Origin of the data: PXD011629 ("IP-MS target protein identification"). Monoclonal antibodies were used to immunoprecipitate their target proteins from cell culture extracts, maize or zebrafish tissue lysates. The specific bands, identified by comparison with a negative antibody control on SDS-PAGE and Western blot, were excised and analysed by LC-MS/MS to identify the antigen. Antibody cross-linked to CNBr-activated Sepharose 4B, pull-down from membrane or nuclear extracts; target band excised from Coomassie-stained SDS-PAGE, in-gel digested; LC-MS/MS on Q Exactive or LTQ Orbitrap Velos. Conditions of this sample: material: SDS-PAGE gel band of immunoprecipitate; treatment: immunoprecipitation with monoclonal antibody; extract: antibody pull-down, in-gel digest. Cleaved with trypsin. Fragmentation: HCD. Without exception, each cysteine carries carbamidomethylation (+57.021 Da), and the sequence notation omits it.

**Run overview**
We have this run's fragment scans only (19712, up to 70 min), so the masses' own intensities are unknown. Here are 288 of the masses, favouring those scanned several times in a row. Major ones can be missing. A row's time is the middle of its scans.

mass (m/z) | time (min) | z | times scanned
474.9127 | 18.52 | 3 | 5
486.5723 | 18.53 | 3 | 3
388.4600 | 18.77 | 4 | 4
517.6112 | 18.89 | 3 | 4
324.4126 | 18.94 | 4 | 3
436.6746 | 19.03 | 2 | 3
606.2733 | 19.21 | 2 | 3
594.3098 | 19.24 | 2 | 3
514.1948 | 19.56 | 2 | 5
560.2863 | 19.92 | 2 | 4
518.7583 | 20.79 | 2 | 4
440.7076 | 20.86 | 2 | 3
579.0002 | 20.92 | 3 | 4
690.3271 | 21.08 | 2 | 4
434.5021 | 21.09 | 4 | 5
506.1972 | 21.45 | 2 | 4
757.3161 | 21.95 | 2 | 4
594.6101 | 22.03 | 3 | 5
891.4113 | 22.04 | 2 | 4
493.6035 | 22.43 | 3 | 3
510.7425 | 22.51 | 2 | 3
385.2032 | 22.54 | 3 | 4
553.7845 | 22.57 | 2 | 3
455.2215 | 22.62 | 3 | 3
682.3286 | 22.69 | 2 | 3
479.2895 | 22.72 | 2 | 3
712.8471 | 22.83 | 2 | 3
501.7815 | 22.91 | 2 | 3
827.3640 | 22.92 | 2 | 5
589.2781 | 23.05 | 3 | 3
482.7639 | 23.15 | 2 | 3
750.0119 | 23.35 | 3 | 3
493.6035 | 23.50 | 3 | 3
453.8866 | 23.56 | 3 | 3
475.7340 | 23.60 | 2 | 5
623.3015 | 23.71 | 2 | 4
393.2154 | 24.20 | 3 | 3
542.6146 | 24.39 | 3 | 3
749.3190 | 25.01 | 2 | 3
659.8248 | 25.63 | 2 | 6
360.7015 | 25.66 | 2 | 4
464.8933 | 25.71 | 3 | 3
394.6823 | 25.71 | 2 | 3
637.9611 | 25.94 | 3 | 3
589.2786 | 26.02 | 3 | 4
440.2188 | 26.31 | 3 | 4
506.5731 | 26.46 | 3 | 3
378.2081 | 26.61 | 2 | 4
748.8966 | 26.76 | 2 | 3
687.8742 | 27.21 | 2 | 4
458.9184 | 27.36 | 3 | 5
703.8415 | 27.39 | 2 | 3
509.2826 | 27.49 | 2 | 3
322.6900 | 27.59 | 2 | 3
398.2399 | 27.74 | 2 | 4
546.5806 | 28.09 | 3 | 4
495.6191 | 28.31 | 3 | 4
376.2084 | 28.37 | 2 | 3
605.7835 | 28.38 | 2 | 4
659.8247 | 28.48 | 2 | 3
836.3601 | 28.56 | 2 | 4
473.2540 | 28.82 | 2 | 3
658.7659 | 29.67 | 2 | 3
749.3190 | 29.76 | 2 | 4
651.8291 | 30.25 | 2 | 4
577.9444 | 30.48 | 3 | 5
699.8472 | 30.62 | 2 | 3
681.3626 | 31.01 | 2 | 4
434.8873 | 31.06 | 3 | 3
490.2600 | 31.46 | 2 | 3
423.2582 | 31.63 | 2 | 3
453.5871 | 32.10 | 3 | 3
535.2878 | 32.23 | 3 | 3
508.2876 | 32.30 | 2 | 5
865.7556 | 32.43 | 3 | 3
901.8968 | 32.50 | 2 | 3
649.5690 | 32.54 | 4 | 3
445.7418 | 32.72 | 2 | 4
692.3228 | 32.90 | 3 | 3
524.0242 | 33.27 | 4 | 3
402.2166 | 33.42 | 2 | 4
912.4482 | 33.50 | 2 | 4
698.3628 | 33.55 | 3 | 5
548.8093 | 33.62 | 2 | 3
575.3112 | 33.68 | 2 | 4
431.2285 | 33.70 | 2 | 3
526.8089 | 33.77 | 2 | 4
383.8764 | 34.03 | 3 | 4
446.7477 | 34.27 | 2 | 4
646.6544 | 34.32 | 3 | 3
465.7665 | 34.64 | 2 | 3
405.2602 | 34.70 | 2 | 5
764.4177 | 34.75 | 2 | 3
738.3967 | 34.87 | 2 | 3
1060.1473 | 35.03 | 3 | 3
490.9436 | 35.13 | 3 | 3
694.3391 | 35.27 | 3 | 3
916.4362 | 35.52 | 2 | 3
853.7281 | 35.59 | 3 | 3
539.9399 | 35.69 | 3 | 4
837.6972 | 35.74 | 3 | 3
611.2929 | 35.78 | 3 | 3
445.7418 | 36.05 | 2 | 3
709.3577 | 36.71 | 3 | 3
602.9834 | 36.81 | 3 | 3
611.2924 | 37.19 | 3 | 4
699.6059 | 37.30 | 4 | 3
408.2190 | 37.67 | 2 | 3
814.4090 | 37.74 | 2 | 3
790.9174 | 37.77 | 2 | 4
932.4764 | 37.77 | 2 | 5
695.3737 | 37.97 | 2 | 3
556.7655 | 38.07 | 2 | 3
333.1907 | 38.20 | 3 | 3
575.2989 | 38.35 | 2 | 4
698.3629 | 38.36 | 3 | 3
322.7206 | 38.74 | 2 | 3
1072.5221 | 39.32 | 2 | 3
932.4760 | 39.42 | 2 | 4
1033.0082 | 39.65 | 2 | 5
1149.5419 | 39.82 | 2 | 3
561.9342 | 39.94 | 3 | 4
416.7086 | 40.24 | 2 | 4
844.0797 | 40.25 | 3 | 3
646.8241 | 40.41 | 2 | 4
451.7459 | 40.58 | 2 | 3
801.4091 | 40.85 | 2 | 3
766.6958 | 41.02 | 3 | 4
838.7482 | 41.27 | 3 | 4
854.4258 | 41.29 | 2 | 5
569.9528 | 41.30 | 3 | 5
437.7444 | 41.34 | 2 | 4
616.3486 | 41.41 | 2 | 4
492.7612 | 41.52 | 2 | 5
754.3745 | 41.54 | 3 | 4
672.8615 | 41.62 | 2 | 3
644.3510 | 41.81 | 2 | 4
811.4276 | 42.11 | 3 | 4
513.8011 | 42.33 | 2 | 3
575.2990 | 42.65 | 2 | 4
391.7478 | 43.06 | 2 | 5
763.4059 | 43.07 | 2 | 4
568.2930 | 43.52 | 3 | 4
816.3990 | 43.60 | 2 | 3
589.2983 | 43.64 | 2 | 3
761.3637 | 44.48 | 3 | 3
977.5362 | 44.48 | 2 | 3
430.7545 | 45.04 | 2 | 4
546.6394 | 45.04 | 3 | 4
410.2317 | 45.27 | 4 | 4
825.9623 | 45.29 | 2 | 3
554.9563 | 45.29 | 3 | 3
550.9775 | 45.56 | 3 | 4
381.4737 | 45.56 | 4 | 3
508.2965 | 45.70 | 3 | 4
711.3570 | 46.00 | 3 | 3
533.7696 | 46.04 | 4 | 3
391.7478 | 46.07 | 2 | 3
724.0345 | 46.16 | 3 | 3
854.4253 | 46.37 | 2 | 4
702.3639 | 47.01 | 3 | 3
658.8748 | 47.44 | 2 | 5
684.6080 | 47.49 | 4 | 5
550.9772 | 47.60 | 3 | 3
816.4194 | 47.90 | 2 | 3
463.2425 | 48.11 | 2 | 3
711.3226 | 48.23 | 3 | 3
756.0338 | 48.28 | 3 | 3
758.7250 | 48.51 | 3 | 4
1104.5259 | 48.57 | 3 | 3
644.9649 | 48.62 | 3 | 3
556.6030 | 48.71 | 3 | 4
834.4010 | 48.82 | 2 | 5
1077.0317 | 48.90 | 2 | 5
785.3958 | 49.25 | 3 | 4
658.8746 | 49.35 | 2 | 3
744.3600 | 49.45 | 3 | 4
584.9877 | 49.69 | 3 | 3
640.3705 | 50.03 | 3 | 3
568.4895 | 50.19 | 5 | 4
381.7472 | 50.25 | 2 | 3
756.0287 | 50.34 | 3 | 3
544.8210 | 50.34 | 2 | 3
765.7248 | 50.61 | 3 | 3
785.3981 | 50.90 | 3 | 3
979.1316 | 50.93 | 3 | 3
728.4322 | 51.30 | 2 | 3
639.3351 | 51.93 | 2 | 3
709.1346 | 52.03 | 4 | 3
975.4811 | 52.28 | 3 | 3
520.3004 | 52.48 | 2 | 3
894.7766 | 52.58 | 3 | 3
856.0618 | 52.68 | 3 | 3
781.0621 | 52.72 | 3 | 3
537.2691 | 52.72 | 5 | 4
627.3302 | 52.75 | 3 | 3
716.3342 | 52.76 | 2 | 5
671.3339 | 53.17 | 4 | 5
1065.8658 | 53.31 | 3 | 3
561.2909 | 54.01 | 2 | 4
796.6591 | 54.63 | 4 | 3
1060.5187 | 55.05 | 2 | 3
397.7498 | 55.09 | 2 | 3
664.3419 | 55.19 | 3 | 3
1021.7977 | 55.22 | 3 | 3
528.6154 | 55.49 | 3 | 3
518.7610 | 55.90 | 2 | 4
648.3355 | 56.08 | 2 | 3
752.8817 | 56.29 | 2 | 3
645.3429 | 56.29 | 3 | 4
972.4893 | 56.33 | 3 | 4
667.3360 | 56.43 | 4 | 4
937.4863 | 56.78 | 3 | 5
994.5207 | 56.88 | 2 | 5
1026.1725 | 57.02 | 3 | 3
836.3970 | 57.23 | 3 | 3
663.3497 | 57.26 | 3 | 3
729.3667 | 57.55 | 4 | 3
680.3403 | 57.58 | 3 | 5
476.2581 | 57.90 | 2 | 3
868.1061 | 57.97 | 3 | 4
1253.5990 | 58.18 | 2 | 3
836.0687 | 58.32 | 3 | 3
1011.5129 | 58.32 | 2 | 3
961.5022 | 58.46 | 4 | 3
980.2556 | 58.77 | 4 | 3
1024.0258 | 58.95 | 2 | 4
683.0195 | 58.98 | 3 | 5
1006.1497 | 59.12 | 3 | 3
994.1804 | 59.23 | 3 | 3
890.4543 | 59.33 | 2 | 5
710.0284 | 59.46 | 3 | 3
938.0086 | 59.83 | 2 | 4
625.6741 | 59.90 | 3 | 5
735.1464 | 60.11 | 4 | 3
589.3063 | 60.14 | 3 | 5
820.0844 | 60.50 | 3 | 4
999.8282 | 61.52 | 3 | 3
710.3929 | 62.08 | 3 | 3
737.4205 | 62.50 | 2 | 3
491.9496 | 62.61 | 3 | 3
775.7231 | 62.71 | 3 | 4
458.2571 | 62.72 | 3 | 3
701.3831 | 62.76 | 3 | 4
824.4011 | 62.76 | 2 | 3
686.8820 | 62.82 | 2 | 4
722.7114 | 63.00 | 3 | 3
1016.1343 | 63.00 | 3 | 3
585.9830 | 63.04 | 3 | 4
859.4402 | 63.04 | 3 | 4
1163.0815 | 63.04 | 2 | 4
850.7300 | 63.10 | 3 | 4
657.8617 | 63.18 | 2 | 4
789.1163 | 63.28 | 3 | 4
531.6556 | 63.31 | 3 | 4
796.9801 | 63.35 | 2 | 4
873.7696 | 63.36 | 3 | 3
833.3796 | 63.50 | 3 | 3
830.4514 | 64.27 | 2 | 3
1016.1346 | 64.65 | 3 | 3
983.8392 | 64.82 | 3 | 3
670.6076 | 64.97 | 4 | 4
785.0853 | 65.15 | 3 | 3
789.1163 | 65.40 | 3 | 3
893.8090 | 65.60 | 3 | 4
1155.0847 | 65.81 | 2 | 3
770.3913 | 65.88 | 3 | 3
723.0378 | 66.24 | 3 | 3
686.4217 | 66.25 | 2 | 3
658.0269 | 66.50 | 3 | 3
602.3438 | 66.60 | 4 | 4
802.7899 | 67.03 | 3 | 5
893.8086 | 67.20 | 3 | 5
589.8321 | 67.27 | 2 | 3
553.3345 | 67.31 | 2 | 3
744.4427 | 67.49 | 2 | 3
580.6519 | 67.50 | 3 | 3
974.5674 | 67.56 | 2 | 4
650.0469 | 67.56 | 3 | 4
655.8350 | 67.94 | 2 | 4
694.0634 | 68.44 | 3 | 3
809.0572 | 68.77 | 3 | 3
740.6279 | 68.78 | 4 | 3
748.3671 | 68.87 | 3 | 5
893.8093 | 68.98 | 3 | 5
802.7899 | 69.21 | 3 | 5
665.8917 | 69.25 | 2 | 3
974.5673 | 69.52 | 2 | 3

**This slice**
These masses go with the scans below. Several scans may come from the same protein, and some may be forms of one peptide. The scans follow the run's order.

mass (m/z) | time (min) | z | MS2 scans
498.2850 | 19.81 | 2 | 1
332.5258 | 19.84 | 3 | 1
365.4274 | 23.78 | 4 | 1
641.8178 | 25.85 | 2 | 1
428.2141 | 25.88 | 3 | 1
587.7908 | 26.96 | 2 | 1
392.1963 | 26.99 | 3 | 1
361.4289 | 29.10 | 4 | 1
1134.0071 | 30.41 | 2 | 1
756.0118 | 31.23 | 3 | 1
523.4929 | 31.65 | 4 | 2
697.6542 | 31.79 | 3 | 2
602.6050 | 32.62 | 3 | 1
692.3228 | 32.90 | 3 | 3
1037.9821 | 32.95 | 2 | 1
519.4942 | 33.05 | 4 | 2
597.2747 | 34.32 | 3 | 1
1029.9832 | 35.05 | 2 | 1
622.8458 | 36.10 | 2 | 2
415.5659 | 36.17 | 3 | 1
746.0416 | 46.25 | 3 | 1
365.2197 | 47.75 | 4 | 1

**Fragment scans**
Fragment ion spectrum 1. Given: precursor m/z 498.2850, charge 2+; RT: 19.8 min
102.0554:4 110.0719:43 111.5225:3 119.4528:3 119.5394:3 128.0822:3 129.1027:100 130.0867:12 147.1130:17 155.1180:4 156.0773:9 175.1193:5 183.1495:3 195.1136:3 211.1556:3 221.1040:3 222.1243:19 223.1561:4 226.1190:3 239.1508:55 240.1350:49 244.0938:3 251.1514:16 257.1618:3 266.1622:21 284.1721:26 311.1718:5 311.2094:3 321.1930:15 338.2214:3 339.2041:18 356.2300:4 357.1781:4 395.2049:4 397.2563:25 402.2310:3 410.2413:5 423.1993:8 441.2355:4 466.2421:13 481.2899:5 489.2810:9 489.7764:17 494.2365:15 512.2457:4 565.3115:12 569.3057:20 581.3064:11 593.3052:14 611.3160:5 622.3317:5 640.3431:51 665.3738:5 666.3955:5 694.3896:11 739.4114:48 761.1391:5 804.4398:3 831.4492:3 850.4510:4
Putative peptide: QKVAGDLHK, high
Protein: Kinectin (KTN1, Q86UP2, Homo sapiens)
Labelled peaks: immonium H = 110.07, y(1)-H2O = 129.10, y(1)-NH3 = 130.09, y(1) = 147.11, int LH-CO = 223.16, b(2)-H2O = 239.15, b(2)-NH3 = 240.14, int AGD = 244.09, int LH = 251.15, b(2) = 257.16, y(2)-H2O = 266.16, y(2) = 284.17, b(3)-H2O = 338.22, b(3)-NH3 = 339.20, b(3) = 356.23, int AGDL = 357.18, y(3) = 397.26, b(4)-NH3 = 410.24, int GDLH = 423.20, prec-H2O 2+ = 489.28, prec-NH3 2+ = 489.78, y(5) = 569.31, b(6)-H2O = 581.31, y(6)-H2O = 622.33, y(6) = 640.34, b(7)-H2O = 694.39, y(7) = 739.41, b(8)-H2O = 831.45

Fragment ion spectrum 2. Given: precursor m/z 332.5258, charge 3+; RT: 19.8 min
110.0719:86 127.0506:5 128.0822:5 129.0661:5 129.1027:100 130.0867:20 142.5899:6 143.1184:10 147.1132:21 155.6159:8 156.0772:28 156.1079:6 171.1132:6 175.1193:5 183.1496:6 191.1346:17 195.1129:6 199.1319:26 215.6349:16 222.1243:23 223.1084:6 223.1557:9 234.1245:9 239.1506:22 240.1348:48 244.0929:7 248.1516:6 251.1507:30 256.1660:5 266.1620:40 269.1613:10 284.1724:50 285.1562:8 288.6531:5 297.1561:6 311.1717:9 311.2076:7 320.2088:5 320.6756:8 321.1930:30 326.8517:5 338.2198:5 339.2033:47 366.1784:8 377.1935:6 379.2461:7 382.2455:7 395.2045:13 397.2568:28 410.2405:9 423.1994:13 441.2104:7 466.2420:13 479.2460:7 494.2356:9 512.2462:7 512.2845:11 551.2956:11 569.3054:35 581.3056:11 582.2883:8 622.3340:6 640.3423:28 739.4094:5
Same neutral mass as scan 1, in a different charge state and at about the same time. The peaks in common include that scan's y(1), y(2), y(3), y(5), y(6) and y(7).
Putative peptide: QKVAGDLHK, high
Protein: Kinectin (KTN1, Q86UP2, Homo sapiens)
Labelled peaks: immonium H = 110.07, int AG = 129.07, y(1)-H2O = 129.10, y(1)-NH3 = 130.09, y(2) 2+ = 142.59, int VA-CO = 143.12, y(1) = 147.11, int VA = 171.11, y(3) 2+ = 199.13, int LH-CO = 223.16, b(2)-H2O = 239.15, b(2)-NH3 = 240.13, int AGD = 244.09, int LH = 251.15, y(2)-H2O = 266.16, y(2) = 284.17, y(5) 2+ = 285.16, y(6) 2+ = 320.68, prec-NH3 3+ = 326.85, b(3)-H2O = 338.22, b(3)-NH3 = 339.20, int DLH = 366.18, y(3)-H2O = 379.25, y(3) = 397.26, b(4)-NH3 = 410.24, int GDLH = 423.20, y(4) = 512.28, y(5)-H2O = 551.30, y(5) = 569.31, b(6)-H2O = 581.31, b(6)-NH3 = 582.29, y(6)-H2O = 622.33, y(6) = 640.34, y(7) = 739.41

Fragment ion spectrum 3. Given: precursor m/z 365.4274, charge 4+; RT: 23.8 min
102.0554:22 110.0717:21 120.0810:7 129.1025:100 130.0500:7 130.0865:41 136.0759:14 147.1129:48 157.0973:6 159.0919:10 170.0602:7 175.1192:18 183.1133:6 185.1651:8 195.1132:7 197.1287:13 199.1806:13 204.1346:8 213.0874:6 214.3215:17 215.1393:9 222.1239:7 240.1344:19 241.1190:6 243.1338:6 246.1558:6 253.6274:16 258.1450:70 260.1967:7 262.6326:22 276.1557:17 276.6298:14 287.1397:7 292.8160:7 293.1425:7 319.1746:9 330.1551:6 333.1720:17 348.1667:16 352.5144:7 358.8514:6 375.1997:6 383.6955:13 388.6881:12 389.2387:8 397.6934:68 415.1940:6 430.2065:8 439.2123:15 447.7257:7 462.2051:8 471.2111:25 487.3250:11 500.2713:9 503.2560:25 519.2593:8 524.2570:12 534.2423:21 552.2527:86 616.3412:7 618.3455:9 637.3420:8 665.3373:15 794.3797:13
Putative peptide: EREHLEM(ox)ELEK, high
Protein: Kinectin (KTN1, Q86UP2, Homo sapiens)
Labelled peaks: a(1) = 102.06, immonium H = 110.07, y(1)-H2O = 129.10, y(1)-NH3 = 130.09, y(1) = 147.11, int LE-CO = 215.14, int LE = 243.13, y(2)-H2O = 258.15, y(2) = 276.16, b(4) 2+ = 276.63, b(5) 2+ = 333.17, b(6)-H2O 2+ = 388.69, y(3) = 389.24, b(6) 2+ = 397.69, b(3) = 415.19, b(7)-H2O 2+ = 462.21, b(7) 2+ = 471.21, y(4)-H2O = 500.27, a(4) = 524.26, b(4)-H2O = 534.24, b(4) = 552.25, a(5) = 637.34, b(5) = 665.34, b(6) = 794.38

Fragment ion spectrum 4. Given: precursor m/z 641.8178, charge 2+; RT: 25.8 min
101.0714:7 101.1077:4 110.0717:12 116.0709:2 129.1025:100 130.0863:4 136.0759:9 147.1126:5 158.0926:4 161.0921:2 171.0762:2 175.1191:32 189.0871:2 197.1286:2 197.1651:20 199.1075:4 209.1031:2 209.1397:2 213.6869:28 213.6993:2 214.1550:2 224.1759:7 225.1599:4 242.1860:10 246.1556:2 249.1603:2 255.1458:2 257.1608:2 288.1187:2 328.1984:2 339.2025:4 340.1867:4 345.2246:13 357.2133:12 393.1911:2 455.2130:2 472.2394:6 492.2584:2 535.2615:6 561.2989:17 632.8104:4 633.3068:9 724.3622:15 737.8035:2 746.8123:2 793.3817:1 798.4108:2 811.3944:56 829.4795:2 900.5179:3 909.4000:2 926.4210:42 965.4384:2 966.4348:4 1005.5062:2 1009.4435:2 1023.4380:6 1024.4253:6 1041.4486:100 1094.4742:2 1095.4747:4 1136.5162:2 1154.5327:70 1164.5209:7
Putative peptide: KLDDSYSEAVR, high
Protein: Kinectin (KTN1, Q86UP2, Homo sapiens)
Labelled peaks: a(1) = 101.11, immonium Y = 136.08, y(1)-NH3 = 158.09, y(1) = 175.12, b(2)-H2O = 224.18, b(2)-NH3 = 225.16, b(2) = 242.19, y(2)-NH3 = 257.16, int SEA = 288.12, y(3)-NH3 = 328.20, b(3)-H2O = 339.20, b(3)-NH3 = 340.19, y(3) = 345.22, b(3) = 357.21, b(4)-NH3 = 455.21, b(4) = 472.24, y(5) = 561.30, prec-H2O 2+ = 632.81, prec-NH3 2+ = 633.31, y(6) = 724.36, y(7)-H2O = 793.38, y(7) = 811.39, y(8)-NH3 = 909.40, y(8) = 926.42, b(9) = 1009.44, y(9)-H2O = 1023.44, y(9)-NH3 = 1024.43, y(9) = 1041.45, y(10)-H2O = 1136.52, y(10) = 1154.53

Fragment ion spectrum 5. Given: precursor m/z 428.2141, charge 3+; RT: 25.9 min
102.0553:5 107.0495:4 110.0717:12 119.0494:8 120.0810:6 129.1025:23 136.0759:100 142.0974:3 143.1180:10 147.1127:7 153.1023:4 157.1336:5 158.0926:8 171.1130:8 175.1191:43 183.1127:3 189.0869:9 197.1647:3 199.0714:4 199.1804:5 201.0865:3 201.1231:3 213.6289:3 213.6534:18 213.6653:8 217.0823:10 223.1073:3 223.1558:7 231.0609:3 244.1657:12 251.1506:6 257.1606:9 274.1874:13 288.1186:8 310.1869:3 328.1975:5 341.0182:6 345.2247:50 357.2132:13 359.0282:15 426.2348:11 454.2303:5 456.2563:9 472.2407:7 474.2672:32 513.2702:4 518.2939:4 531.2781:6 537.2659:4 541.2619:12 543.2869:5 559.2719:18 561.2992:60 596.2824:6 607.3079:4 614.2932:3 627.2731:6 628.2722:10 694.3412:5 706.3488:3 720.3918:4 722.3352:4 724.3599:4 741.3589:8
Same neutral mass as scan 4, in a different charge state and at about the same time. The peaks in common include that scan's b(3), b(4), y(1), y(3), y(5) and y(6).
Putative peptide: KLDDSYSEAVR, high
Protein: Kinectin (KTN1, Q86UP2, Homo sapiens)
Labelled peaks: immonium E = 102.06, immonium Y = 136.08, int AV-CO = 143.12, y(1)-NH3 = 158.09, int AV = 171.11, y(1) = 175.12, int SE-CO = 189.09, int SE-H2O = 199.07, int EA = 201.09, int SE = 217.08, int DD = 231.06, y(2)-NH3 = 257.16, y(2) = 274.19, int SEA = 288.12, y(3)-NH3 = 328.20, y(3) = 345.22, b(3) = 357.21, b(4)-H2O = 454.23, y(4)-H2O = 456.26, b(4) = 472.24, y(4) = 474.27, a(5) = 531.28, b(5)-H2O = 541.26, y(5)-H2O = 543.29, b(5) = 559.27, y(5) = 561.30, a(6) = 694.34, y(6)-H2O = 706.35, b(6) = 722.34, y(6) = 724.36

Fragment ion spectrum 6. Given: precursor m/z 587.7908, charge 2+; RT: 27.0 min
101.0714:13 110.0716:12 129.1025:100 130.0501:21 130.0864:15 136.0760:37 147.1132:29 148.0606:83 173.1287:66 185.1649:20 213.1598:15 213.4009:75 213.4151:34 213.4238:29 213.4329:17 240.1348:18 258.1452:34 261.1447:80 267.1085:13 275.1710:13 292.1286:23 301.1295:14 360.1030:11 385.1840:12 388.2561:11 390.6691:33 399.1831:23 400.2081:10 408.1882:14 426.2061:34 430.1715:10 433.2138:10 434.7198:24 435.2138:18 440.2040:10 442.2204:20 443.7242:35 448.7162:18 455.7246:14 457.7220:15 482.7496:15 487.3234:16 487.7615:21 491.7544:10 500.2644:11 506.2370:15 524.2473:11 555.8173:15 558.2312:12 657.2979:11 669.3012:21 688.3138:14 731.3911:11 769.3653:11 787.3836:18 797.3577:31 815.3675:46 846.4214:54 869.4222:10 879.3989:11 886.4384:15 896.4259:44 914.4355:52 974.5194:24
Putative peptide: EKEHYQVLE, high
Protein: Kinectin (KTN1, Q86UP2, Homo sapiens)
Labelled peaks: immonium Q = 101.07, immonium H = 110.07, y(1)-H2O = 130.05, immonium Y = 136.08, y(1) = 148.06, b(2)-H2O = 240.13, b(2) = 258.15, y(2) = 261.14, b(6)-H2O 2+ = 399.18, b(6) 2+ = 408.19, int EHY = 430.17, b(7)-H2O 2+ = 448.72, b(7) 2+ = 457.72, b(4)-H2O = 506.24, b(4) = 524.25, int EHYQ = 558.23, b(5)-H2O = 669.30, b(6)-H2O = 797.36, b(6) = 815.37, a(7) = 886.44, b(7)-H2O = 896.43, b(7) = 914.44
Probable co-eluting peptide: SLKDEDVLQK (2+, m/z 587.82): y(1) = 147.11, y(2) = 275.17, y(3) = 388.26, y(4) = 487.32, b(6) = 688.31, y(6) = 731.39, b(7) = 787.38, y(7) = 846.42, y(8) = 974.52

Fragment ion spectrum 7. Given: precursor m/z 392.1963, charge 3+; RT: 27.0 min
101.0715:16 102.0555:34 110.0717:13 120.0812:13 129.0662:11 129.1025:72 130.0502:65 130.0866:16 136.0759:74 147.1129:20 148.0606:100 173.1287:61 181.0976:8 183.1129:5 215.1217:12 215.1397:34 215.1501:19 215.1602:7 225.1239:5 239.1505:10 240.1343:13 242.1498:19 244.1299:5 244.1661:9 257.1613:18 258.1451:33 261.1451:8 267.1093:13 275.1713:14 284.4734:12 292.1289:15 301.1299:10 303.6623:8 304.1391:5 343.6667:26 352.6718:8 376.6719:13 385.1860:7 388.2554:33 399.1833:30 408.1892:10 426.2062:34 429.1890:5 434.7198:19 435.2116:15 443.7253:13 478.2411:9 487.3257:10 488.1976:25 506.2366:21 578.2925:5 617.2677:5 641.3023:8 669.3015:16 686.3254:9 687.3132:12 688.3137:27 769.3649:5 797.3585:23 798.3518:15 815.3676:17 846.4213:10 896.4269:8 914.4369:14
Same neutral mass as scan 6, at another charge and at about the same time. Recurring here: scan 6's b(2), b(6), b(6) 2+, b(7), y(1) and y(2).
Putative peptide: EKEHYQVLE, high
Protein: Kinectin (KTN1, Q86UP2, Homo sapiens)
Labelled peaks: immonium Q = 101.07, a(1) = 102.06, immonium H = 110.07, y(1)-H2O = 130.05, immonium Y = 136.08, y(1) = 148.06, b(2)-H2O = 240.13, b(2) = 258.15, y(2) = 261.15, int EH = 267.11, int YQ = 292.13, int HY = 301.13, b(6)-H2O 2+ = 399.18, b(6) 2+ = 408.19, int HYQ = 429.19, b(4)-H2O = 506.24, b(5)-H2O = 669.30, b(5) = 687.31, b(6)-H2O = 797.36, b(6) = 815.37, b(7)-H2O = 896.43, b(7) = 914.44
Probable co-eluting peptide: SLKDEDVLQK (3+, m/z 392.22): y(1) = 147.11, y(2) = 275.17, y(3) = 388.26, y(4) = 487.33, b(6) = 688.31, y(7) = 846.42

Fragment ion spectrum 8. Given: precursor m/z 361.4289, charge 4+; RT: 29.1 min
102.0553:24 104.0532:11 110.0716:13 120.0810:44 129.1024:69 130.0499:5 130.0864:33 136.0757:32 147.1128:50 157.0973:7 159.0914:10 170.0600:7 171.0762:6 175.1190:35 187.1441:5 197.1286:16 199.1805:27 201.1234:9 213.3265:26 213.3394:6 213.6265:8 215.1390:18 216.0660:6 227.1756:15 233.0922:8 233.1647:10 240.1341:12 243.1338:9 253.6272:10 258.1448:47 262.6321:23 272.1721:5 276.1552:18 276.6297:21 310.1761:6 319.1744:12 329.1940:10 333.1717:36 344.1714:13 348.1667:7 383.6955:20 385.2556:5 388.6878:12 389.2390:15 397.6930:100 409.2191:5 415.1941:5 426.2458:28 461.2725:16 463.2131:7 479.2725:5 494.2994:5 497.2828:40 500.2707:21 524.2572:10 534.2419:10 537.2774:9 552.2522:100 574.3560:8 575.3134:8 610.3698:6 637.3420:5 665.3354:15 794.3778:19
Relative to scan 3, the neutral mass is about 15.99 Da lighter. Shared peaks include that scan's b(4) 2+, b(5), b(5) 2+, b(6), b(6) 2+, y(1), y(2) and y(3). Shifted by that mass, divided by the ion's charge: that scan's b(7) 2+ to 463.21.
Putative peptide: EREHLEMELEK, high
Protein: Kinectin (KTN1, Q86UP2, Homo sapiens)
Labelled peaks: a(1) = 102.06, immonium M = 104.05, immonium H = 110.07, y(1)-H2O = 129.10, y(1)-NH3 = 130.09, y(1) = 147.11, int LE-CO = 215.14, int LE = 243.13, y(2)-H2O = 258.14, y(2) = 276.16, b(4) 2+ = 276.63, b(5) 2+ = 333.17, b(6)-H2O 2+ = 388.69, y(3) = 389.24, b(6) 2+ = 397.69, b(3) = 415.19, b(7) 2+ = 463.21, y(4)-H2O = 500.27, a(4) = 524.26, b(4)-H2O = 534.24, b(4) = 552.25, a(5) = 637.34, b(5) = 665.34, b(6) = 794.38

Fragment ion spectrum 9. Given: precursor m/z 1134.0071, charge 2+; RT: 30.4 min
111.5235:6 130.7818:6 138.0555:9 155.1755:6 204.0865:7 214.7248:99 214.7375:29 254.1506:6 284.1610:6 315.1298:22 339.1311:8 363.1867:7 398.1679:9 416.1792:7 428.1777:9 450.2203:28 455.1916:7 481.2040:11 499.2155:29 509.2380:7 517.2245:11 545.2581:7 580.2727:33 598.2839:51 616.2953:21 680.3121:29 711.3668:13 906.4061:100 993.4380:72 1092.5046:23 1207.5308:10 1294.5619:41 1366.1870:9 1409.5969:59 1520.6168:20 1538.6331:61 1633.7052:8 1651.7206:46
Putative peptide: AAGDTTVIEN(deam)SDVSPETESSEK, high
Protein: Kinectin (KTN1, Q86UP2, Homo sapiens)
Labelled peaks: int VSP = 284.16, b(4) = 315.13, y(3) = 363.19, b(5)-H2O = 398.17, b(5) = 416.18, y(4) = 450.22, b(6)-H2O = 499.22, b(6) = 517.22, b(7)-H2O = 598.28, b(7) = 616.30, y(6) = 680.31, b(8)-H2O = 711.37, y(8) = 906.41, y(9) = 993.44, y(10) = 1092.50, y(11) = 1207.53, y(12) = 1294.56, y(13) = 1409.60, y(14)-H2O = 1520.62, y(14) = 1538.63, y(15)-H2O = 1633.71, y(15) = 1651.72

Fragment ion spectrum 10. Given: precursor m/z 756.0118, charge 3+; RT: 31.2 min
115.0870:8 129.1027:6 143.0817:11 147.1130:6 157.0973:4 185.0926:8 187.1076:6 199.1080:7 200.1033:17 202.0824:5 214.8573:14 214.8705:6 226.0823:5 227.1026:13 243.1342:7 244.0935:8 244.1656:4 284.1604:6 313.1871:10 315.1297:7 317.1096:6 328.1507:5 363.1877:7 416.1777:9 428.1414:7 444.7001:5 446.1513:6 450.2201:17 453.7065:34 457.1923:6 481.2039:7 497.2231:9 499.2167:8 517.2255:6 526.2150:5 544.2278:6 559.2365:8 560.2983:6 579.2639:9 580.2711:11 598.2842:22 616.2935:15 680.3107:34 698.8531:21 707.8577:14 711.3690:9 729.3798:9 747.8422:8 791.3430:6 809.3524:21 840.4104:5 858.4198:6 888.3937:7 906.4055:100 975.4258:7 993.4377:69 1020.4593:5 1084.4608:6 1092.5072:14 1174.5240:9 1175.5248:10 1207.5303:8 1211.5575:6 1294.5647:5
Against scan 9, the neutral mass is about 0.99 Da lighter. Shared peaks include that scan's y(3), y(4), y(6), y(8), y(9), y(10), y(11) and y(12).
Putative peptide: AAGDTTVIENSDVSPETESSEK, high
Protein: Kinectin (KTN1, Q86UP2, Homo sapiens)
Labelled peaks: a(2) = 115.09, y(1)-H2O = 129.10, b(2) = 143.08, y(1) = 147.11, int SP-CO = 157.10, int SP = 185.09, int VS = 187.11, int PE-CO = 199.11, b(3) = 200.10, int NS = 202.08, int EN-H2O = 226.08, int PE = 227.10, int IE = 243.13, int EN = 244.09, int VSP = 284.16, b(4) = 315.13, int NSD = 317.11, int PET = 328.15, y(3) = 363.19, b(5) = 416.18, y(8)-H2O 2+ = 444.70, int ENSD = 446.15, y(4) = 450.22, y(8) 2+ = 453.71, int PETE = 457.19, y(9) 2+ = 497.22, b(6)-H2O = 499.22, b(6) = 517.23, int PETES = 544.23, y(5) = 579.26, b(7)-H2O = 598.28, b(7) = 616.29, y(6) = 680.31, b(8)-H2O = 711.37, b(8) = 729.38, y(7)-H2O = 791.34, y(7) = 809.35, b(9)-H2O = 840.41, b(9) = 858.42, y(8)-H2O = 888.39, y(8) = 906.41, y(9)-H2O = 975.43, y(9) = 993.44, y(10) = 1092.51, b(12) = 1174.52, b(12) 13C = 1175.52, y(11) = 1207.53, y(12) = 1294.56

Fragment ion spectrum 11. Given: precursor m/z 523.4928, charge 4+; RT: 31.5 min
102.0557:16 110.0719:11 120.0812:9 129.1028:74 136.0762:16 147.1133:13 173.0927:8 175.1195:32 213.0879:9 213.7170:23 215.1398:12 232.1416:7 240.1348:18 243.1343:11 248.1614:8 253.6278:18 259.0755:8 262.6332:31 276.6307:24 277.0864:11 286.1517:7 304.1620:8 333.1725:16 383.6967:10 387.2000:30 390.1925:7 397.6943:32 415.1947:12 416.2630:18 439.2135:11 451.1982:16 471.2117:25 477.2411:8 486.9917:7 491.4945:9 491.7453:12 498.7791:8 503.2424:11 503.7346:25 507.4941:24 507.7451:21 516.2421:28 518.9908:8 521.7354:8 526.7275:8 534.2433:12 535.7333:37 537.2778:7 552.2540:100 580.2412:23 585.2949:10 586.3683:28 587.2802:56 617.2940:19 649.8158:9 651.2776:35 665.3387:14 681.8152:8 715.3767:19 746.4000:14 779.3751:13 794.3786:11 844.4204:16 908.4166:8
Against scan 3, this peptide measures about 632.26 Da heavier. The peaks in common include scan 3's b(3), b(4), b(4) 2+, b(5), b(5) 2+, b(6), b(6) 2+ and b(7) 2+. Moved by the same mass: scan 3's y(1) to 779.38 (y(6) here), y(2) to 908.42 (y(7) here).
Putative peptide: EREHLEM(ox)ELEKAEM(ox)ER, high
Protein: Kinectin (KTN1, Q86UP2, Homo sapiens)
Labelled peaks: a(1) = 102.06, immonium H = 110.07, y(1) = 175.12, int LE-CO = 215.14, int LE = 243.13, int EM(ox)-H2O = 259.08, b(4) 2+ = 276.63, int EM(ox) = 277.09, b(2) = 286.15, y(2) = 304.16, b(5) 2+ = 333.17, a(3) = 387.20, y(6) 2+ = 390.19, b(6) 2+ = 397.69, b(3) = 415.19, y(3) = 451.20, b(7) 2+ = 471.21, prec-CH4SO 4+ = 507.49, prec-CH4SO 4+ 13C = 507.75, y(4)-CH4SO = 516.24, prec-H2O 4+ = 518.99, b(8)-H2O 2+ = 526.73, b(4)-H2O = 534.24, b(8) 2+ = 535.73, b(4) = 552.25, y(4) = 580.24, y(5)-CH4SO = 587.28, y(5) = 651.28, b(5) = 665.34, y(6)-CH4SO = 715.38, y(6) = 779.38, b(6) = 794.38, y(7)-CH4SO = 844.42, y(7) = 908.42

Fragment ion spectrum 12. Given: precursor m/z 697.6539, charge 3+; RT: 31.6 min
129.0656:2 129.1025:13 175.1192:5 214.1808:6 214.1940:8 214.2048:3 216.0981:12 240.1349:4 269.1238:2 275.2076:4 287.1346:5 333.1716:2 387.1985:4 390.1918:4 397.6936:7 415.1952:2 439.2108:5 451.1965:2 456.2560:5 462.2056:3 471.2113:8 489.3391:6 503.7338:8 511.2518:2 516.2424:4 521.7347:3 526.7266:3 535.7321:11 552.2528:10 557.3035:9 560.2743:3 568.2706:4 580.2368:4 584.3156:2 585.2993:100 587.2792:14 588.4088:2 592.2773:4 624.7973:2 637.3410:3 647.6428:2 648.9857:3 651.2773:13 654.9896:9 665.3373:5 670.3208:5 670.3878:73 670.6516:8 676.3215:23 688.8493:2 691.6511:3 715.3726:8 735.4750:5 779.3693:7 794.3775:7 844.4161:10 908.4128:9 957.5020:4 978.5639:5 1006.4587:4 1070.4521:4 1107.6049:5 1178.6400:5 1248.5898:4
Same neutral mass as scan 11, at another charge and at about the same time. Shared peaks include that scan's b(8) 2+, y(1), y(3), y(4), y(5), y(6), y(6) 2+ and y(7).
Putative peptide: EREHLEM(ox)ELEKAEM(ox)ER, high
Protein: Kinectin (KTN1, Q86UP2, Homo sapiens)
Labelled peaks: y(1) = 175.12, b(2)-NH3 = 269.12, y(2)-NH3 = 287.13, b(5) 2+ = 333.17, a(3) = 387.20, y(6) 2+ = 390.19, b(6) 2+ = 397.69, b(3) = 415.20, y(3) = 451.20, b(7)-H2O 2+ = 462.21, b(7) 2+ = 471.21, y(8) 2+ = 511.25, y(4)-CH4SO = 516.24, b(8)-H2O 2+ = 526.73, b(8) 2+ = 535.73, b(4) = 552.25, y(4) = 580.24, y(5)-CH4SO = 587.28, b(9) 2+ = 592.28, a(5) = 637.34, y(5) = 651.28, b(5) = 665.34, prec-CH4SO 3+ = 676.32, prec-H2O 3+ = 691.65, y(6)-CH4SO = 715.37, y(6) = 779.37, b(6) = 794.38, y(7)-CH4SO = 844.42, y(7) = 908.41, y(8)-CH4SO = 957.50, b(8)-CH4SO = 1006.46, b(8) = 1070.45, b(10)-CH4SO = 1248.59
Probable co-eluting peptide: TNAENEFVTIKK (2+, m/z 697.37): b(2) = 216.10, y(2) = 275.21, y(4) = 489.34, y(5) = 588.41, y(6) = 735.48, y(8) = 978.56, y(9) = 1107.60, y(10) = 1178.64

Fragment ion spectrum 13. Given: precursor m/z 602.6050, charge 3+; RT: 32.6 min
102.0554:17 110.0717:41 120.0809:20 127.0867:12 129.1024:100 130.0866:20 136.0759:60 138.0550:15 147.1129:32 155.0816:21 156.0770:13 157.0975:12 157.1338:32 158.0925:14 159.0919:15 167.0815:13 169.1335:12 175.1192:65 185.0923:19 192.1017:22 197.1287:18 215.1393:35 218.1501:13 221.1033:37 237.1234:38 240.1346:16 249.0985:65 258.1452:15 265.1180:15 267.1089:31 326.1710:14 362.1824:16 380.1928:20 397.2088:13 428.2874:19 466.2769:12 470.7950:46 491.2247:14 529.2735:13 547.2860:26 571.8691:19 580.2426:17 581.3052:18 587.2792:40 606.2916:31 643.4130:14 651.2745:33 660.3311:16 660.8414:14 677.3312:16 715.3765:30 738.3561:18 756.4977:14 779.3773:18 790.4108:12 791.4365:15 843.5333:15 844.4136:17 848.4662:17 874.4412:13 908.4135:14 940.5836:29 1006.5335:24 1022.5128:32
Compared with scan 12, the neutral mass is about 285.15 Da lighter. Recurring here: that scan's y(1), y(4), y(5), y(6) and y(7). Shifted by that mass: scan 12's b(4) to 267.11 (b(2) here), b(5) to 380.19 (b(3) here).
Putative peptide: EHLEM(ox)ELEKAEM(ox)ER, high
Protein: Kinectin (KTN1, Q86UP2, Homo sapiens)
Labelled peaks: a(1) = 102.06, immonium H = 110.07, y(1)-NH3 = 158.09, y(1) = 175.12, b(2)-H2O = 249.10, b(2) = 267.11, b(3)-H2O = 362.18, b(3) = 380.19, b(4)-H2O = 491.22, y(4) = 580.24, y(5)-CH4SO = 587.28, y(5) = 651.27, y(6)-CH4SO = 715.38, y(6) = 779.38, y(7)-CH4SO = 844.41, y(7) = 908.41

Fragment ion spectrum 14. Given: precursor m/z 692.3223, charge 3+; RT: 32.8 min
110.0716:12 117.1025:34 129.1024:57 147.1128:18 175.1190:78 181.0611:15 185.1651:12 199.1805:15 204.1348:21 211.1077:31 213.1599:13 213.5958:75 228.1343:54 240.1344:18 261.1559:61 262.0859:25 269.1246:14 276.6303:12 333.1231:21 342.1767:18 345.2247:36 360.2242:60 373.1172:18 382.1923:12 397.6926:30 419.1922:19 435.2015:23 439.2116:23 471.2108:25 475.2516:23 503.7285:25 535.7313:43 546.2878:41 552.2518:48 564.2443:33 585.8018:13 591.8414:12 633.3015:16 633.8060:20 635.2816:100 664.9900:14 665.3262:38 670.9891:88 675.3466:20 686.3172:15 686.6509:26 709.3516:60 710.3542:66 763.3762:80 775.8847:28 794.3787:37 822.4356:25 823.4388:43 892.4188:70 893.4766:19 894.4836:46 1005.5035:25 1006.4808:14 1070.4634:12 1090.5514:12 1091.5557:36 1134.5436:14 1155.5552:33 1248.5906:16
Compared with scan 12, the neutral mass is about 15.99 Da lighter. Recurring here: scan 12's b(4), b(6), b(6) 2+, b(7) 2+, b(8), b(8) 2+ and y(1). Moved by the same mass, divided by the ion's charge: that scan's y(3) to 435.20, y(4) to 564.24, y(5) to 635.28, y(6) to 763.38, y(6) 2+ to 382.19.
Putative peptide: EREHLEM(ox)ELEKAEMER, high
Protein: Kinectin (KTN1, Q86UP2, Homo sapiens)
Labelled peaks: immonium H = 110.07, y(1) = 175.12, b(2)-NH3 = 269.12, b(4) 2+ = 276.63, y(6) 2+ = 382.19, b(6) 2+ = 397.69, y(3) = 435.20, b(7) 2+ = 471.21, b(8) 2+ = 535.73, b(4) = 552.25, y(4) = 564.24, y(5) = 635.28, prec-CH4SO 3+ = 670.99, prec-H2O 3+ = 686.32, prec-NH3 3+ = 686.65, y(6) = 763.38, b(6) = 794.38, y(7) = 892.42, y(8) = 1005.50, b(8) = 1070.46, y(9) = 1134.54, b(10)-CH4SO = 1248.59

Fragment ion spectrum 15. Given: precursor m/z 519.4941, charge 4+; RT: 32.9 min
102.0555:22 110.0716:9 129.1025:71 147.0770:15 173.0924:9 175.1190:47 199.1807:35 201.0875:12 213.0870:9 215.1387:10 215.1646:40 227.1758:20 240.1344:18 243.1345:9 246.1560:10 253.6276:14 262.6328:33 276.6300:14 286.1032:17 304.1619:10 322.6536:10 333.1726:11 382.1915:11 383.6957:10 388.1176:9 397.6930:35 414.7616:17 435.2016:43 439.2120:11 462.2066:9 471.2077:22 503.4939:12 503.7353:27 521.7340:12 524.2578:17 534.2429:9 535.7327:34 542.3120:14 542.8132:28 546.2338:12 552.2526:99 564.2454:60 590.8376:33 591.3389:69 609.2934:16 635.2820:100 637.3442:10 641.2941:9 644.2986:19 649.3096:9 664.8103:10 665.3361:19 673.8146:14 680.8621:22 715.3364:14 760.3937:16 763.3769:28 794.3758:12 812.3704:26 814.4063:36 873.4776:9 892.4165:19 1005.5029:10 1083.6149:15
The same neutral mass as scan 14, in a different charge state and at about the same time. Recurring here: scan 14's y(1), y(3), y(4), y(5), y(6), y(6) 2+, y(7) and y(8).
Putative peptide: EREHLEM(ox)ELEKAEMER, high
Protein: Kinectin (KTN1, Q86UP2, Homo sapiens)
Labelled peaks: a(1) = 102.06, immonium H = 110.07, int AE-CO = 173.09, y(1) = 175.12, int AE = 201.09, int LE-CO = 215.14, int LE = 243.13, b(4) 2+ = 276.63, y(2) = 304.16, b(5) 2+ = 333.17, y(6) 2+ = 382.19, b(6) 2+ = 397.69, y(3) = 435.20, b(7)-H2O 2+ = 462.21, b(7) 2+ = 471.21, prec-CH4SO 4+ = 503.49, a(4) = 524.26, b(4)-H2O = 534.24, b(8) 2+ = 535.73, y(4)-H2O = 546.23, b(4) = 552.25, y(4) = 564.25, y(10)-CH4SO 2+ = 609.29, y(5) = 635.28, a(5) = 637.34, y(10) 2+ = 641.29, y(15) 3+ = 649.31, b(5) = 665.34, y(6) = 763.38, b(6) = 794.38, b(13)-NH3 2+ = 812.37, y(7) = 892.42, y(8) = 1005.50

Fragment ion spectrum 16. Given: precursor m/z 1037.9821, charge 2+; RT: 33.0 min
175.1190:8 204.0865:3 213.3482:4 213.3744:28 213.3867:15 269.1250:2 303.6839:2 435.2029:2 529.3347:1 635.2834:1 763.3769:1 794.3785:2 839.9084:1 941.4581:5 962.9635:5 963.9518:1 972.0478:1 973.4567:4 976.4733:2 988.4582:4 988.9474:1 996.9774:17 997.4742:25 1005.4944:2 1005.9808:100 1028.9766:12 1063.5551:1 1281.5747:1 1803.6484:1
The same neutral mass as scan 15, at another charge and at about the same time. The peaks in common include scan 15's b(6), y(1), y(3), y(5), y(6) and y(8).
Putative peptide: EREHLEM(ox)ELEKAEMER, fairly high
Protein: Kinectin (KTN1, Q86UP2, Homo sapiens)
Labelled peaks: y(1) = 175.12, b(2)-NH3 = 269.13, y(3) = 435.20, y(5) = 635.28, y(6) = 763.38, b(6) = 794.38, y(15)-CH4SO 2+ = 941.46, y(15) 2+ = 973.46, y(8) = 1005.49, prec-CH4SO 2+ = 1005.98, prec-H2O 2+ = 1028.98, y(10) = 1281.57

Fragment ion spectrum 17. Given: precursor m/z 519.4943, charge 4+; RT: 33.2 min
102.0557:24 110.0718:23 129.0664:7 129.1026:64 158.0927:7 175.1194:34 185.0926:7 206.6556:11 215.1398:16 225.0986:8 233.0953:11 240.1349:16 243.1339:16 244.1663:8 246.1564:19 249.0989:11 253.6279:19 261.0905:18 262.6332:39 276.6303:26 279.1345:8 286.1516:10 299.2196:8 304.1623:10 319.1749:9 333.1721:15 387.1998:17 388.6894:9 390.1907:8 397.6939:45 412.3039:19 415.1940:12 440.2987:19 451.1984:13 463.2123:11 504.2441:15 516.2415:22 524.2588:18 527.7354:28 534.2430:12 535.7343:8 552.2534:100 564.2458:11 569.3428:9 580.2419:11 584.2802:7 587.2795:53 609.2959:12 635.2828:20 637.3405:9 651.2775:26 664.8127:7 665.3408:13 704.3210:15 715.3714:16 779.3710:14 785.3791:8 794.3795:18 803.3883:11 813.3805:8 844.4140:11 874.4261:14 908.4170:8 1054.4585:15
The same precursor as scan 15 and at about the same time. A modification may sit on another residue here, which would move the fragments between the two sites. Shared peaks include that scan's b(4), b(4) 2+, b(5), b(5) 2+, b(6), b(6) 2+, y(1) and y(2).
Putative peptide: EREHLEMELEKAEM(ox)ER, high
Protein: Kinectin (KTN1, Q86UP2, Homo sapiens)
Labelled peaks: a(1) = 102.06, immonium H = 110.07, y(1)-NH3 = 158.09, y(1) = 175.12, int LE-CO = 215.14, int EM-CO = 233.10, int LE = 243.13, int EM = 261.09, b(4) 2+ = 276.63, b(2) = 286.15, y(2) = 304.16, b(5) 2+ = 333.17, a(3) = 387.20, b(6)-H2O 2+ = 388.69, y(6) 2+ = 390.19, b(6) 2+ = 397.69, b(3) = 415.19, y(3) = 451.20, b(7) 2+ = 463.21, y(4)-CH4SO = 516.24, a(4) = 524.26, b(8) 2+ = 527.74, b(4)-H2O = 534.24, b(4) = 552.25, y(4) = 580.24, b(9) 2+ = 584.28, y(5)-CH4SO = 587.28, a(5) = 637.34, y(5) = 651.28, b(5) = 665.34, y(6)-CH4SO = 715.37, y(6) = 779.37, b(6) = 794.38, y(7)-CH4SO = 844.41, y(7) = 908.42, b(8) = 1054.46

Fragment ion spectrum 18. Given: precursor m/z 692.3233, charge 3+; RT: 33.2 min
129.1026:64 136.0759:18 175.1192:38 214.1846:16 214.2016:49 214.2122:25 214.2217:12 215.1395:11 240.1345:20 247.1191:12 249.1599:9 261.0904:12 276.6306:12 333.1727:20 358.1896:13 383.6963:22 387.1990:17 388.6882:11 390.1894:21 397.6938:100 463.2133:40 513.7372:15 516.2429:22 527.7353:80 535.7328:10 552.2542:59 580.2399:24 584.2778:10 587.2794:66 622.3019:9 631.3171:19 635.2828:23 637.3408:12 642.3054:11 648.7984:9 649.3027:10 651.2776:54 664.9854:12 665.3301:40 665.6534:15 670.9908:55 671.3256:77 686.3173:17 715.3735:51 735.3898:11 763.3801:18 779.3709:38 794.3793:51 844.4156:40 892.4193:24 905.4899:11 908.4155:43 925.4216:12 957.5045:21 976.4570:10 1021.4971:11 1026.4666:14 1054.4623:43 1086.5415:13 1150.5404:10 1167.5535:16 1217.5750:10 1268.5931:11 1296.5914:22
The same neutral mass as scan 17, in a different charge state and at about the same time. Recurring here: that scan's b(8) 2+, b(9) 2+, y(1), y(4), y(5), y(6), y(6) 2+ and y(7).
Putative peptide: EREHLEMELEKAEM(ox)ER, fairly high
Protein: Kinectin (KTN1, Q86UP2, Homo sapiens)
Labelled peaks: y(1) = 175.12, int EM = 261.09, b(4) 2+ = 276.63, b(5) 2+ = 333.17, y(6)-CH4SO 2+ = 358.19, a(3) = 387.20, b(6)-H2O 2+ = 388.69, y(6) 2+ = 390.19, b(6) 2+ = 397.69, b(7) 2+ = 463.21, y(4)-CH4SO = 516.24, b(8) 2+ = 527.74, b(4) = 552.25, y(4) = 580.24, b(9) 2+ = 584.28, y(5)-CH4SO = 587.28, b(10) 2+ = 648.80, b(10) 2+ 13C = 649.30, y(5) = 651.28, prec-CH4SO 3+ = 670.99, prec-CH4SO 3+ 13C = 671.33, prec-H2O 3+ = 686.32, y(6)-CH4SO = 715.37, y(6) = 779.37, b(6) = 794.38, y(7)-CH4SO = 844.42, y(7) = 908.42, b(7) = 925.42, y(8)-CH4SO = 957.50, y(8) = 1021.50, a(8) = 1026.47, b(8) = 1054.46, y(9)-CH4SO = 1086.54, y(9) = 1150.54, b(9) = 1167.55, a(10) = 1268.59, b(10) = 1296.59

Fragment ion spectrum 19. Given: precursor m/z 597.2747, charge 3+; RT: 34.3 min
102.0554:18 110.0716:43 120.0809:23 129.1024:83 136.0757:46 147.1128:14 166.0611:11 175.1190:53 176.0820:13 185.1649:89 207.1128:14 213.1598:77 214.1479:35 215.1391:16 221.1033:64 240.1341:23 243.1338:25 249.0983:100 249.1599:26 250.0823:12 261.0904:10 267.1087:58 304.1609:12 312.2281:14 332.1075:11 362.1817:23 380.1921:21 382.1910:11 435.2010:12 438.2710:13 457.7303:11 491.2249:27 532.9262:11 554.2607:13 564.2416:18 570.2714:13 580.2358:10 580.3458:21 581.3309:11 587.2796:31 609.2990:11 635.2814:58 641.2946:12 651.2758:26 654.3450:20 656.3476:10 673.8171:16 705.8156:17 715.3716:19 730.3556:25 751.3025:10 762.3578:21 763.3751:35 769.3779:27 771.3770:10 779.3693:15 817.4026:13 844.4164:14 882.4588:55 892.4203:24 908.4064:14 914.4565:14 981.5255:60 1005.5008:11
Relative to scan 13, this peptide measures about 15.99 Da lighter. The peaks in common include that scan's b(2), b(3) and y(1). Shifted by that mass: that scan's y(4) to 564.24, y(5) to 635.28, y(6) to 763.38, y(7) to 892.42.
Putative peptide: EHLEM(ox)ELEKAEMER, high
Protein: Kinectin (KTN1, Q86UP2, Homo sapiens)
Labelled peaks: a(1) = 102.06, immonium H = 110.07, y(1) = 175.12, b(2)-H2O = 249.10, b(2) = 267.11, y(2) = 304.16, b(3)-H2O = 362.18, b(3) = 380.19, y(6) 2+ = 382.19, y(3) = 435.20, b(4)-H2O = 491.22, y(13) 3+ = 554.26, y(4) = 564.24, y(10)-CH4SO 2+ = 609.30, y(5) = 635.28, y(10) 2+ = 641.29, y(11)-CH4SO 2+ = 673.82, y(11) 2+ = 705.82, y(12)-CH4SO 2+ = 730.36, y(12) 2+ = 762.36, y(6) = 763.38, y(7) = 892.42, y(8) = 1005.50

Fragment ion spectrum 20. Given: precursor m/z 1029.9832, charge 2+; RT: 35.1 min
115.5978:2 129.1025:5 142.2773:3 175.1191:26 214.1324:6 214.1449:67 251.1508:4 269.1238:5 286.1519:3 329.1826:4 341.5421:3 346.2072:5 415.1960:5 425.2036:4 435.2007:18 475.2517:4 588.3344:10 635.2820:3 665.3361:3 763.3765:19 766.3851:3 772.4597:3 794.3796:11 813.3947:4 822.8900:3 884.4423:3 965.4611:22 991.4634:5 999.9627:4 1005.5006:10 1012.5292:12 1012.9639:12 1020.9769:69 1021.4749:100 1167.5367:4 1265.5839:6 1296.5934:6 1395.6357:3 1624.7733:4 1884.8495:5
Compared with scan 14, the neutral mass is about 15.99 Da lighter. Recurring here: that scan's b(6), y(1), y(3), y(5), y(6) and y(8).
Putative peptide: EREHLEMELEKAEMER, high
Protein: Kinectin (KTN1, Q86UP2, Homo sapiens)
Labelled peaks: y(1) = 175.12, int HL = 251.15, b(2)-NH3 = 269.12, b(2) = 286.15, int EKA = 329.18, b(3) = 415.20, y(3) = 435.20, y(5) = 635.28, b(5) = 665.34, y(6) = 763.38, a(6) = 766.39, b(6) = 794.38, y(13) 2+ = 822.89, y(15) 2+ = 965.46, y(8) = 1005.50, prec-H2O 2+ = 1020.98, prec-NH3 2+ = 1021.47, b(9) = 1167.54, y(10) = 1265.58, b(10) = 1296.59, b(13) = 1624.77, b(15) = 1884.85

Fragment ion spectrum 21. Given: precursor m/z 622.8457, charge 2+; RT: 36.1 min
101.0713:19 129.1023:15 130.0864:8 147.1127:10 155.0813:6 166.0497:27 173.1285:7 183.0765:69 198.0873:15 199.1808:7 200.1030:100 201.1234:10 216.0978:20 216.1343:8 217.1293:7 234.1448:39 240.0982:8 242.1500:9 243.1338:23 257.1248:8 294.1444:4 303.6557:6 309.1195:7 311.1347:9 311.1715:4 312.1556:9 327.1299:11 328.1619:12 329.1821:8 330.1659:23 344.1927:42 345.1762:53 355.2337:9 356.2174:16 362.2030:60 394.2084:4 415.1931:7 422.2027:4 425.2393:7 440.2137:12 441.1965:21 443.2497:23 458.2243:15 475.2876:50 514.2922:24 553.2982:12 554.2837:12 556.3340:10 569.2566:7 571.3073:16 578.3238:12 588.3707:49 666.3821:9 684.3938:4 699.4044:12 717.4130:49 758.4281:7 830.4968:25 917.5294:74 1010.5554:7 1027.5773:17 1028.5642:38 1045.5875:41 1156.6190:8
Putative peptide: AQQSLELIQSK, high
Protein: Kinectin (KTN1, Q86UP2, Homo sapiens)
Labelled peaks: immonium Q = 101.07, y(1)-H2O = 129.10, y(1)-NH3 = 130.09, y(1) = 147.11, int SL-CO = 173.13, b(2)-NH3 = 183.08, int QS-H2O = 198.09, b(2) = 200.10, int SL = 201.12, int QS = 216.10, y(2)-H2O = 216.13, y(2) = 234.14, int IQ = 242.15, int LE = 243.13, int QQ = 257.12, b(3)-NH3 = 311.13, int QSL-H2O = 311.17, int SLE-H2O = 312.16, b(3) = 328.16, int QSL = 329.18, int SLE = 330.17, y(3)-H2O = 344.19, y(3)-NH3 = 345.18, int LIQ = 355.23, int LEL = 356.22, y(3) = 362.20, b(4) = 415.19, int SLEL = 443.25, int QSLE = 458.22, y(4) = 475.29, y(9)-H2O 2+ = 514.29, y(10)-H2O 2+ = 578.32, y(5) = 588.37, y(6)-H2O = 699.40, y(6) = 717.41, y(7) = 830.50, y(8) = 917.53, y(9)-H2O = 1027.58, y(9)-NH3 = 1028.56, y(9) = 1045.59, y(10)-NH3 = 1156.62

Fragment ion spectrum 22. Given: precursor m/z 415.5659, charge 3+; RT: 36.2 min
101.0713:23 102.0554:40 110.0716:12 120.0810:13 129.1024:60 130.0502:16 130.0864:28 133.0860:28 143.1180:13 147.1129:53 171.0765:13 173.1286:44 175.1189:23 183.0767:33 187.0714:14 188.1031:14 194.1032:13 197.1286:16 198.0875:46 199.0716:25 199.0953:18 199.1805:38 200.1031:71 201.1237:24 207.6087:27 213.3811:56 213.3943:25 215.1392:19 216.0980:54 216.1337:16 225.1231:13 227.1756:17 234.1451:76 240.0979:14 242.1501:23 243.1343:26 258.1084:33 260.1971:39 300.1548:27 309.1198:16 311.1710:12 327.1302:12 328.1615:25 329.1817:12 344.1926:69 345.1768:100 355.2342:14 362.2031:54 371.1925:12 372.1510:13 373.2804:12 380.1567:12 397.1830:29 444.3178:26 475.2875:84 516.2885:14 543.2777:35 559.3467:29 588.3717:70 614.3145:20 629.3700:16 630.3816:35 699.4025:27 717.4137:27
The same neutral mass as scan 21, in a different charge state and at about the same time. Shared peaks include that scan's b(2), b(3), y(1), y(2), y(3), y(4), y(5) and y(6).
Putative peptide: AQQSLELIQSK, high
Protein: Kinectin (KTN1, Q86UP2, Homo sapiens)
Labelled peaks: immonium Q = 101.07, immonium E = 102.06, y(1)-H2O = 129.10, y(1)-NH3 = 130.09, y(1) = 147.11, b(2)-NH3 = 183.08, b(2) = 200.10, y(2)-H2O = 216.13, y(2) = 234.15, int QSL-H2O = 311.17, b(3) = 328.16, int QSL = 329.18, y(3)-H2O = 344.19, y(3)-NH3 = 345.18, int LIQ = 355.23, y(3) = 362.20, b(4)-H2O = 397.18, y(4) = 475.29, y(5) = 588.37, y(6)-H2O = 699.40, y(6) = 717.41
Probable co-eluting peptide: KAVDEAADALLK (3+, m/z 415.23): y(2) = 260.20, y(3) = 373.28, y(4) = 444.32, b(5) = 543.28, y(5) = 559.35, b(6) = 614.31, y(6) = 630.38

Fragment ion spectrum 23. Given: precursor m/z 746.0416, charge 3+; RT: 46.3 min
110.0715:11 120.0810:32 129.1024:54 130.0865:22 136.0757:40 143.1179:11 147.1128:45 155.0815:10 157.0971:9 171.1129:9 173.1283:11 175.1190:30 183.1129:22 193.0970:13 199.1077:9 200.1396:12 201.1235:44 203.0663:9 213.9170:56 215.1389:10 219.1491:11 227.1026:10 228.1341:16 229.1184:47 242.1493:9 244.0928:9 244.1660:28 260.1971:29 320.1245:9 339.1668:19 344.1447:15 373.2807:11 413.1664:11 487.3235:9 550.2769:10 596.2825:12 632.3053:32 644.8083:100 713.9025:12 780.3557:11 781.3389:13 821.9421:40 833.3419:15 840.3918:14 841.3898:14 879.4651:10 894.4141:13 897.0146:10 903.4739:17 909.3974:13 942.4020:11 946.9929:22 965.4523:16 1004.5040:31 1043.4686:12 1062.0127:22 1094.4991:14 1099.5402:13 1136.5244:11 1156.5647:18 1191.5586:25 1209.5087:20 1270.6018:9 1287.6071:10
Putative peptide: LDDSYSEAVRQNEELNLLK, high
Protein: Kinectin (KTN1, Q86UP2, Homo sapiens)
Labelled peaks: y(1)-H2O = 129.10, y(1)-NH3 = 130.09, immonium Y = 136.08, y(1) = 147.11, a(2) = 201.12, b(2) = 229.12, y(4) 2+ = 244.17, y(2) = 260.20, b(3) = 344.14, y(3) = 373.28, b(4)-H2O = 413.17, y(4) = 487.32, y(12) 2+ = 713.90, y(14) 2+ = 821.94, y(15) 2+ = 903.47, y(16) 2+ = 946.99, y(17) 2+ = 1004.50, y(18) 2+ = 1062.01, b(10) = 1136.52

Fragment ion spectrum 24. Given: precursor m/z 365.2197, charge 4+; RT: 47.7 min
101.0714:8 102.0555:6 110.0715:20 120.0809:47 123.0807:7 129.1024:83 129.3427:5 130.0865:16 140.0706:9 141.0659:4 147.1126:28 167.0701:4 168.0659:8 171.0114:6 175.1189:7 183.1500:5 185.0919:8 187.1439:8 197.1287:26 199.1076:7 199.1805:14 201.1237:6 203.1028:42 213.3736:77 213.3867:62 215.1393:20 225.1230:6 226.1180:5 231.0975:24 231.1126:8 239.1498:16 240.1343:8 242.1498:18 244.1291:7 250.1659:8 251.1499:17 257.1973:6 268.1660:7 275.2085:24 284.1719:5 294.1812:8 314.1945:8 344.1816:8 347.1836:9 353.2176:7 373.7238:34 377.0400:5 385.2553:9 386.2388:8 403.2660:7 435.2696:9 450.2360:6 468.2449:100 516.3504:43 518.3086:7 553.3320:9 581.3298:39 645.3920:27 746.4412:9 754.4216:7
Putative peptide: ELKDLLTELQKK, high
Protein: Kinectin (KTN1, Q86UP2, Homo sapiens)
Labelled peaks: immonium Q = 101.07, a(1) = 102.06, y(1)-H2O = 129.10, y(1)-NH3 = 130.09, y(1) = 147.11, a(2) = 215.14, b(2)-H2O = 225.12, y(4)-NH3 2+ = 250.17, y(2)-H2O = 257.20, y(2) = 275.21, y(5)-H2O 2+ = 314.19, int LTE = 344.18, b(3)-H2O = 353.22, y(6) 2+ = 373.72, y(3)-H2O = 385.26, y(3)-NH3 = 386.24, y(3) = 403.27, b(4)-H2O = 468.24, y(4) = 516.35, b(5)-H2O = 581.33, y(5) = 645.39, y(6) = 746.44

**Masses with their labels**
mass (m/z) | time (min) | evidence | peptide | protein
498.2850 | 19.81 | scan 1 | QKVAGDLHK | KTN1
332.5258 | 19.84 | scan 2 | QKVAGDLHK | KTN1
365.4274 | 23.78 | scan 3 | EREHLEM(ox)ELEK | KTN1
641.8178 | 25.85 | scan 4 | KLDDSYSEAVR | KTN1
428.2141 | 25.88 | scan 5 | KLDDSYSEAVR | KTN1
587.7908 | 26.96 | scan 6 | EKEHYQVLE | KTN1
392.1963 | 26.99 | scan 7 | EKEHYQVLE | KTN1
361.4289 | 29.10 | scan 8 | EREHLEMELEK | KTN1
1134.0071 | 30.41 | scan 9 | AAGDTTVIEN(deam)SDVSPETESSEK | KTN1
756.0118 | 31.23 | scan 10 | AAGDTTVIENSDVSPETESSEK | KTN1
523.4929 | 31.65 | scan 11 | EREHLEM(ox)ELEKAEM(ox)ER | KTN1
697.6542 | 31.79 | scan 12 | EREHLEM(ox)ELEKAEM(ox)ER | KTN1
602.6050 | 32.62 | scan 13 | EHLEM(ox)ELEKAEM(ox)ER | KTN1
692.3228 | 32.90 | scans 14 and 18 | EREHLEM(ox)ELEKAEMER | KTN1
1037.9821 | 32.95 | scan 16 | EREHLEM(ox)ELEKAEMER | KTN1
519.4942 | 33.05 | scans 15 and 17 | EREHLEM(ox)ELEKAEMER | KTN1
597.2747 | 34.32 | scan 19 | EHLEM(ox)ELEKAEMER | KTN1
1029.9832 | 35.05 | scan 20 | EREHLEMELEKAEMER | KTN1
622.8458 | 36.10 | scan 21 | AQQSLELIQSK | KTN1
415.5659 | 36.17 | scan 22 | AQQSLELIQSK | KTN1
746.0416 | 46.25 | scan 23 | LDDSYSEAVRQNEELNLLK | KTN1
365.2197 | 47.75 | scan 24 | ELKDLLTELQKK | KTN1

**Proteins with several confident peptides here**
- Scans 1, 2, 3, 4, 5, 6, 7, 8, 9, 10, 11, 12, 13, 14, 15, 16, 17, 18, 19, 20, 21, 22, 23 and 24: 10 peptides of Kinectin (KTN1, Q86UP2, Homo sapiens). These scans cover residues 1205-1220, 1229-1259, 1277-1296, 1300-1321 and 1349-1357 of its 1357 residues.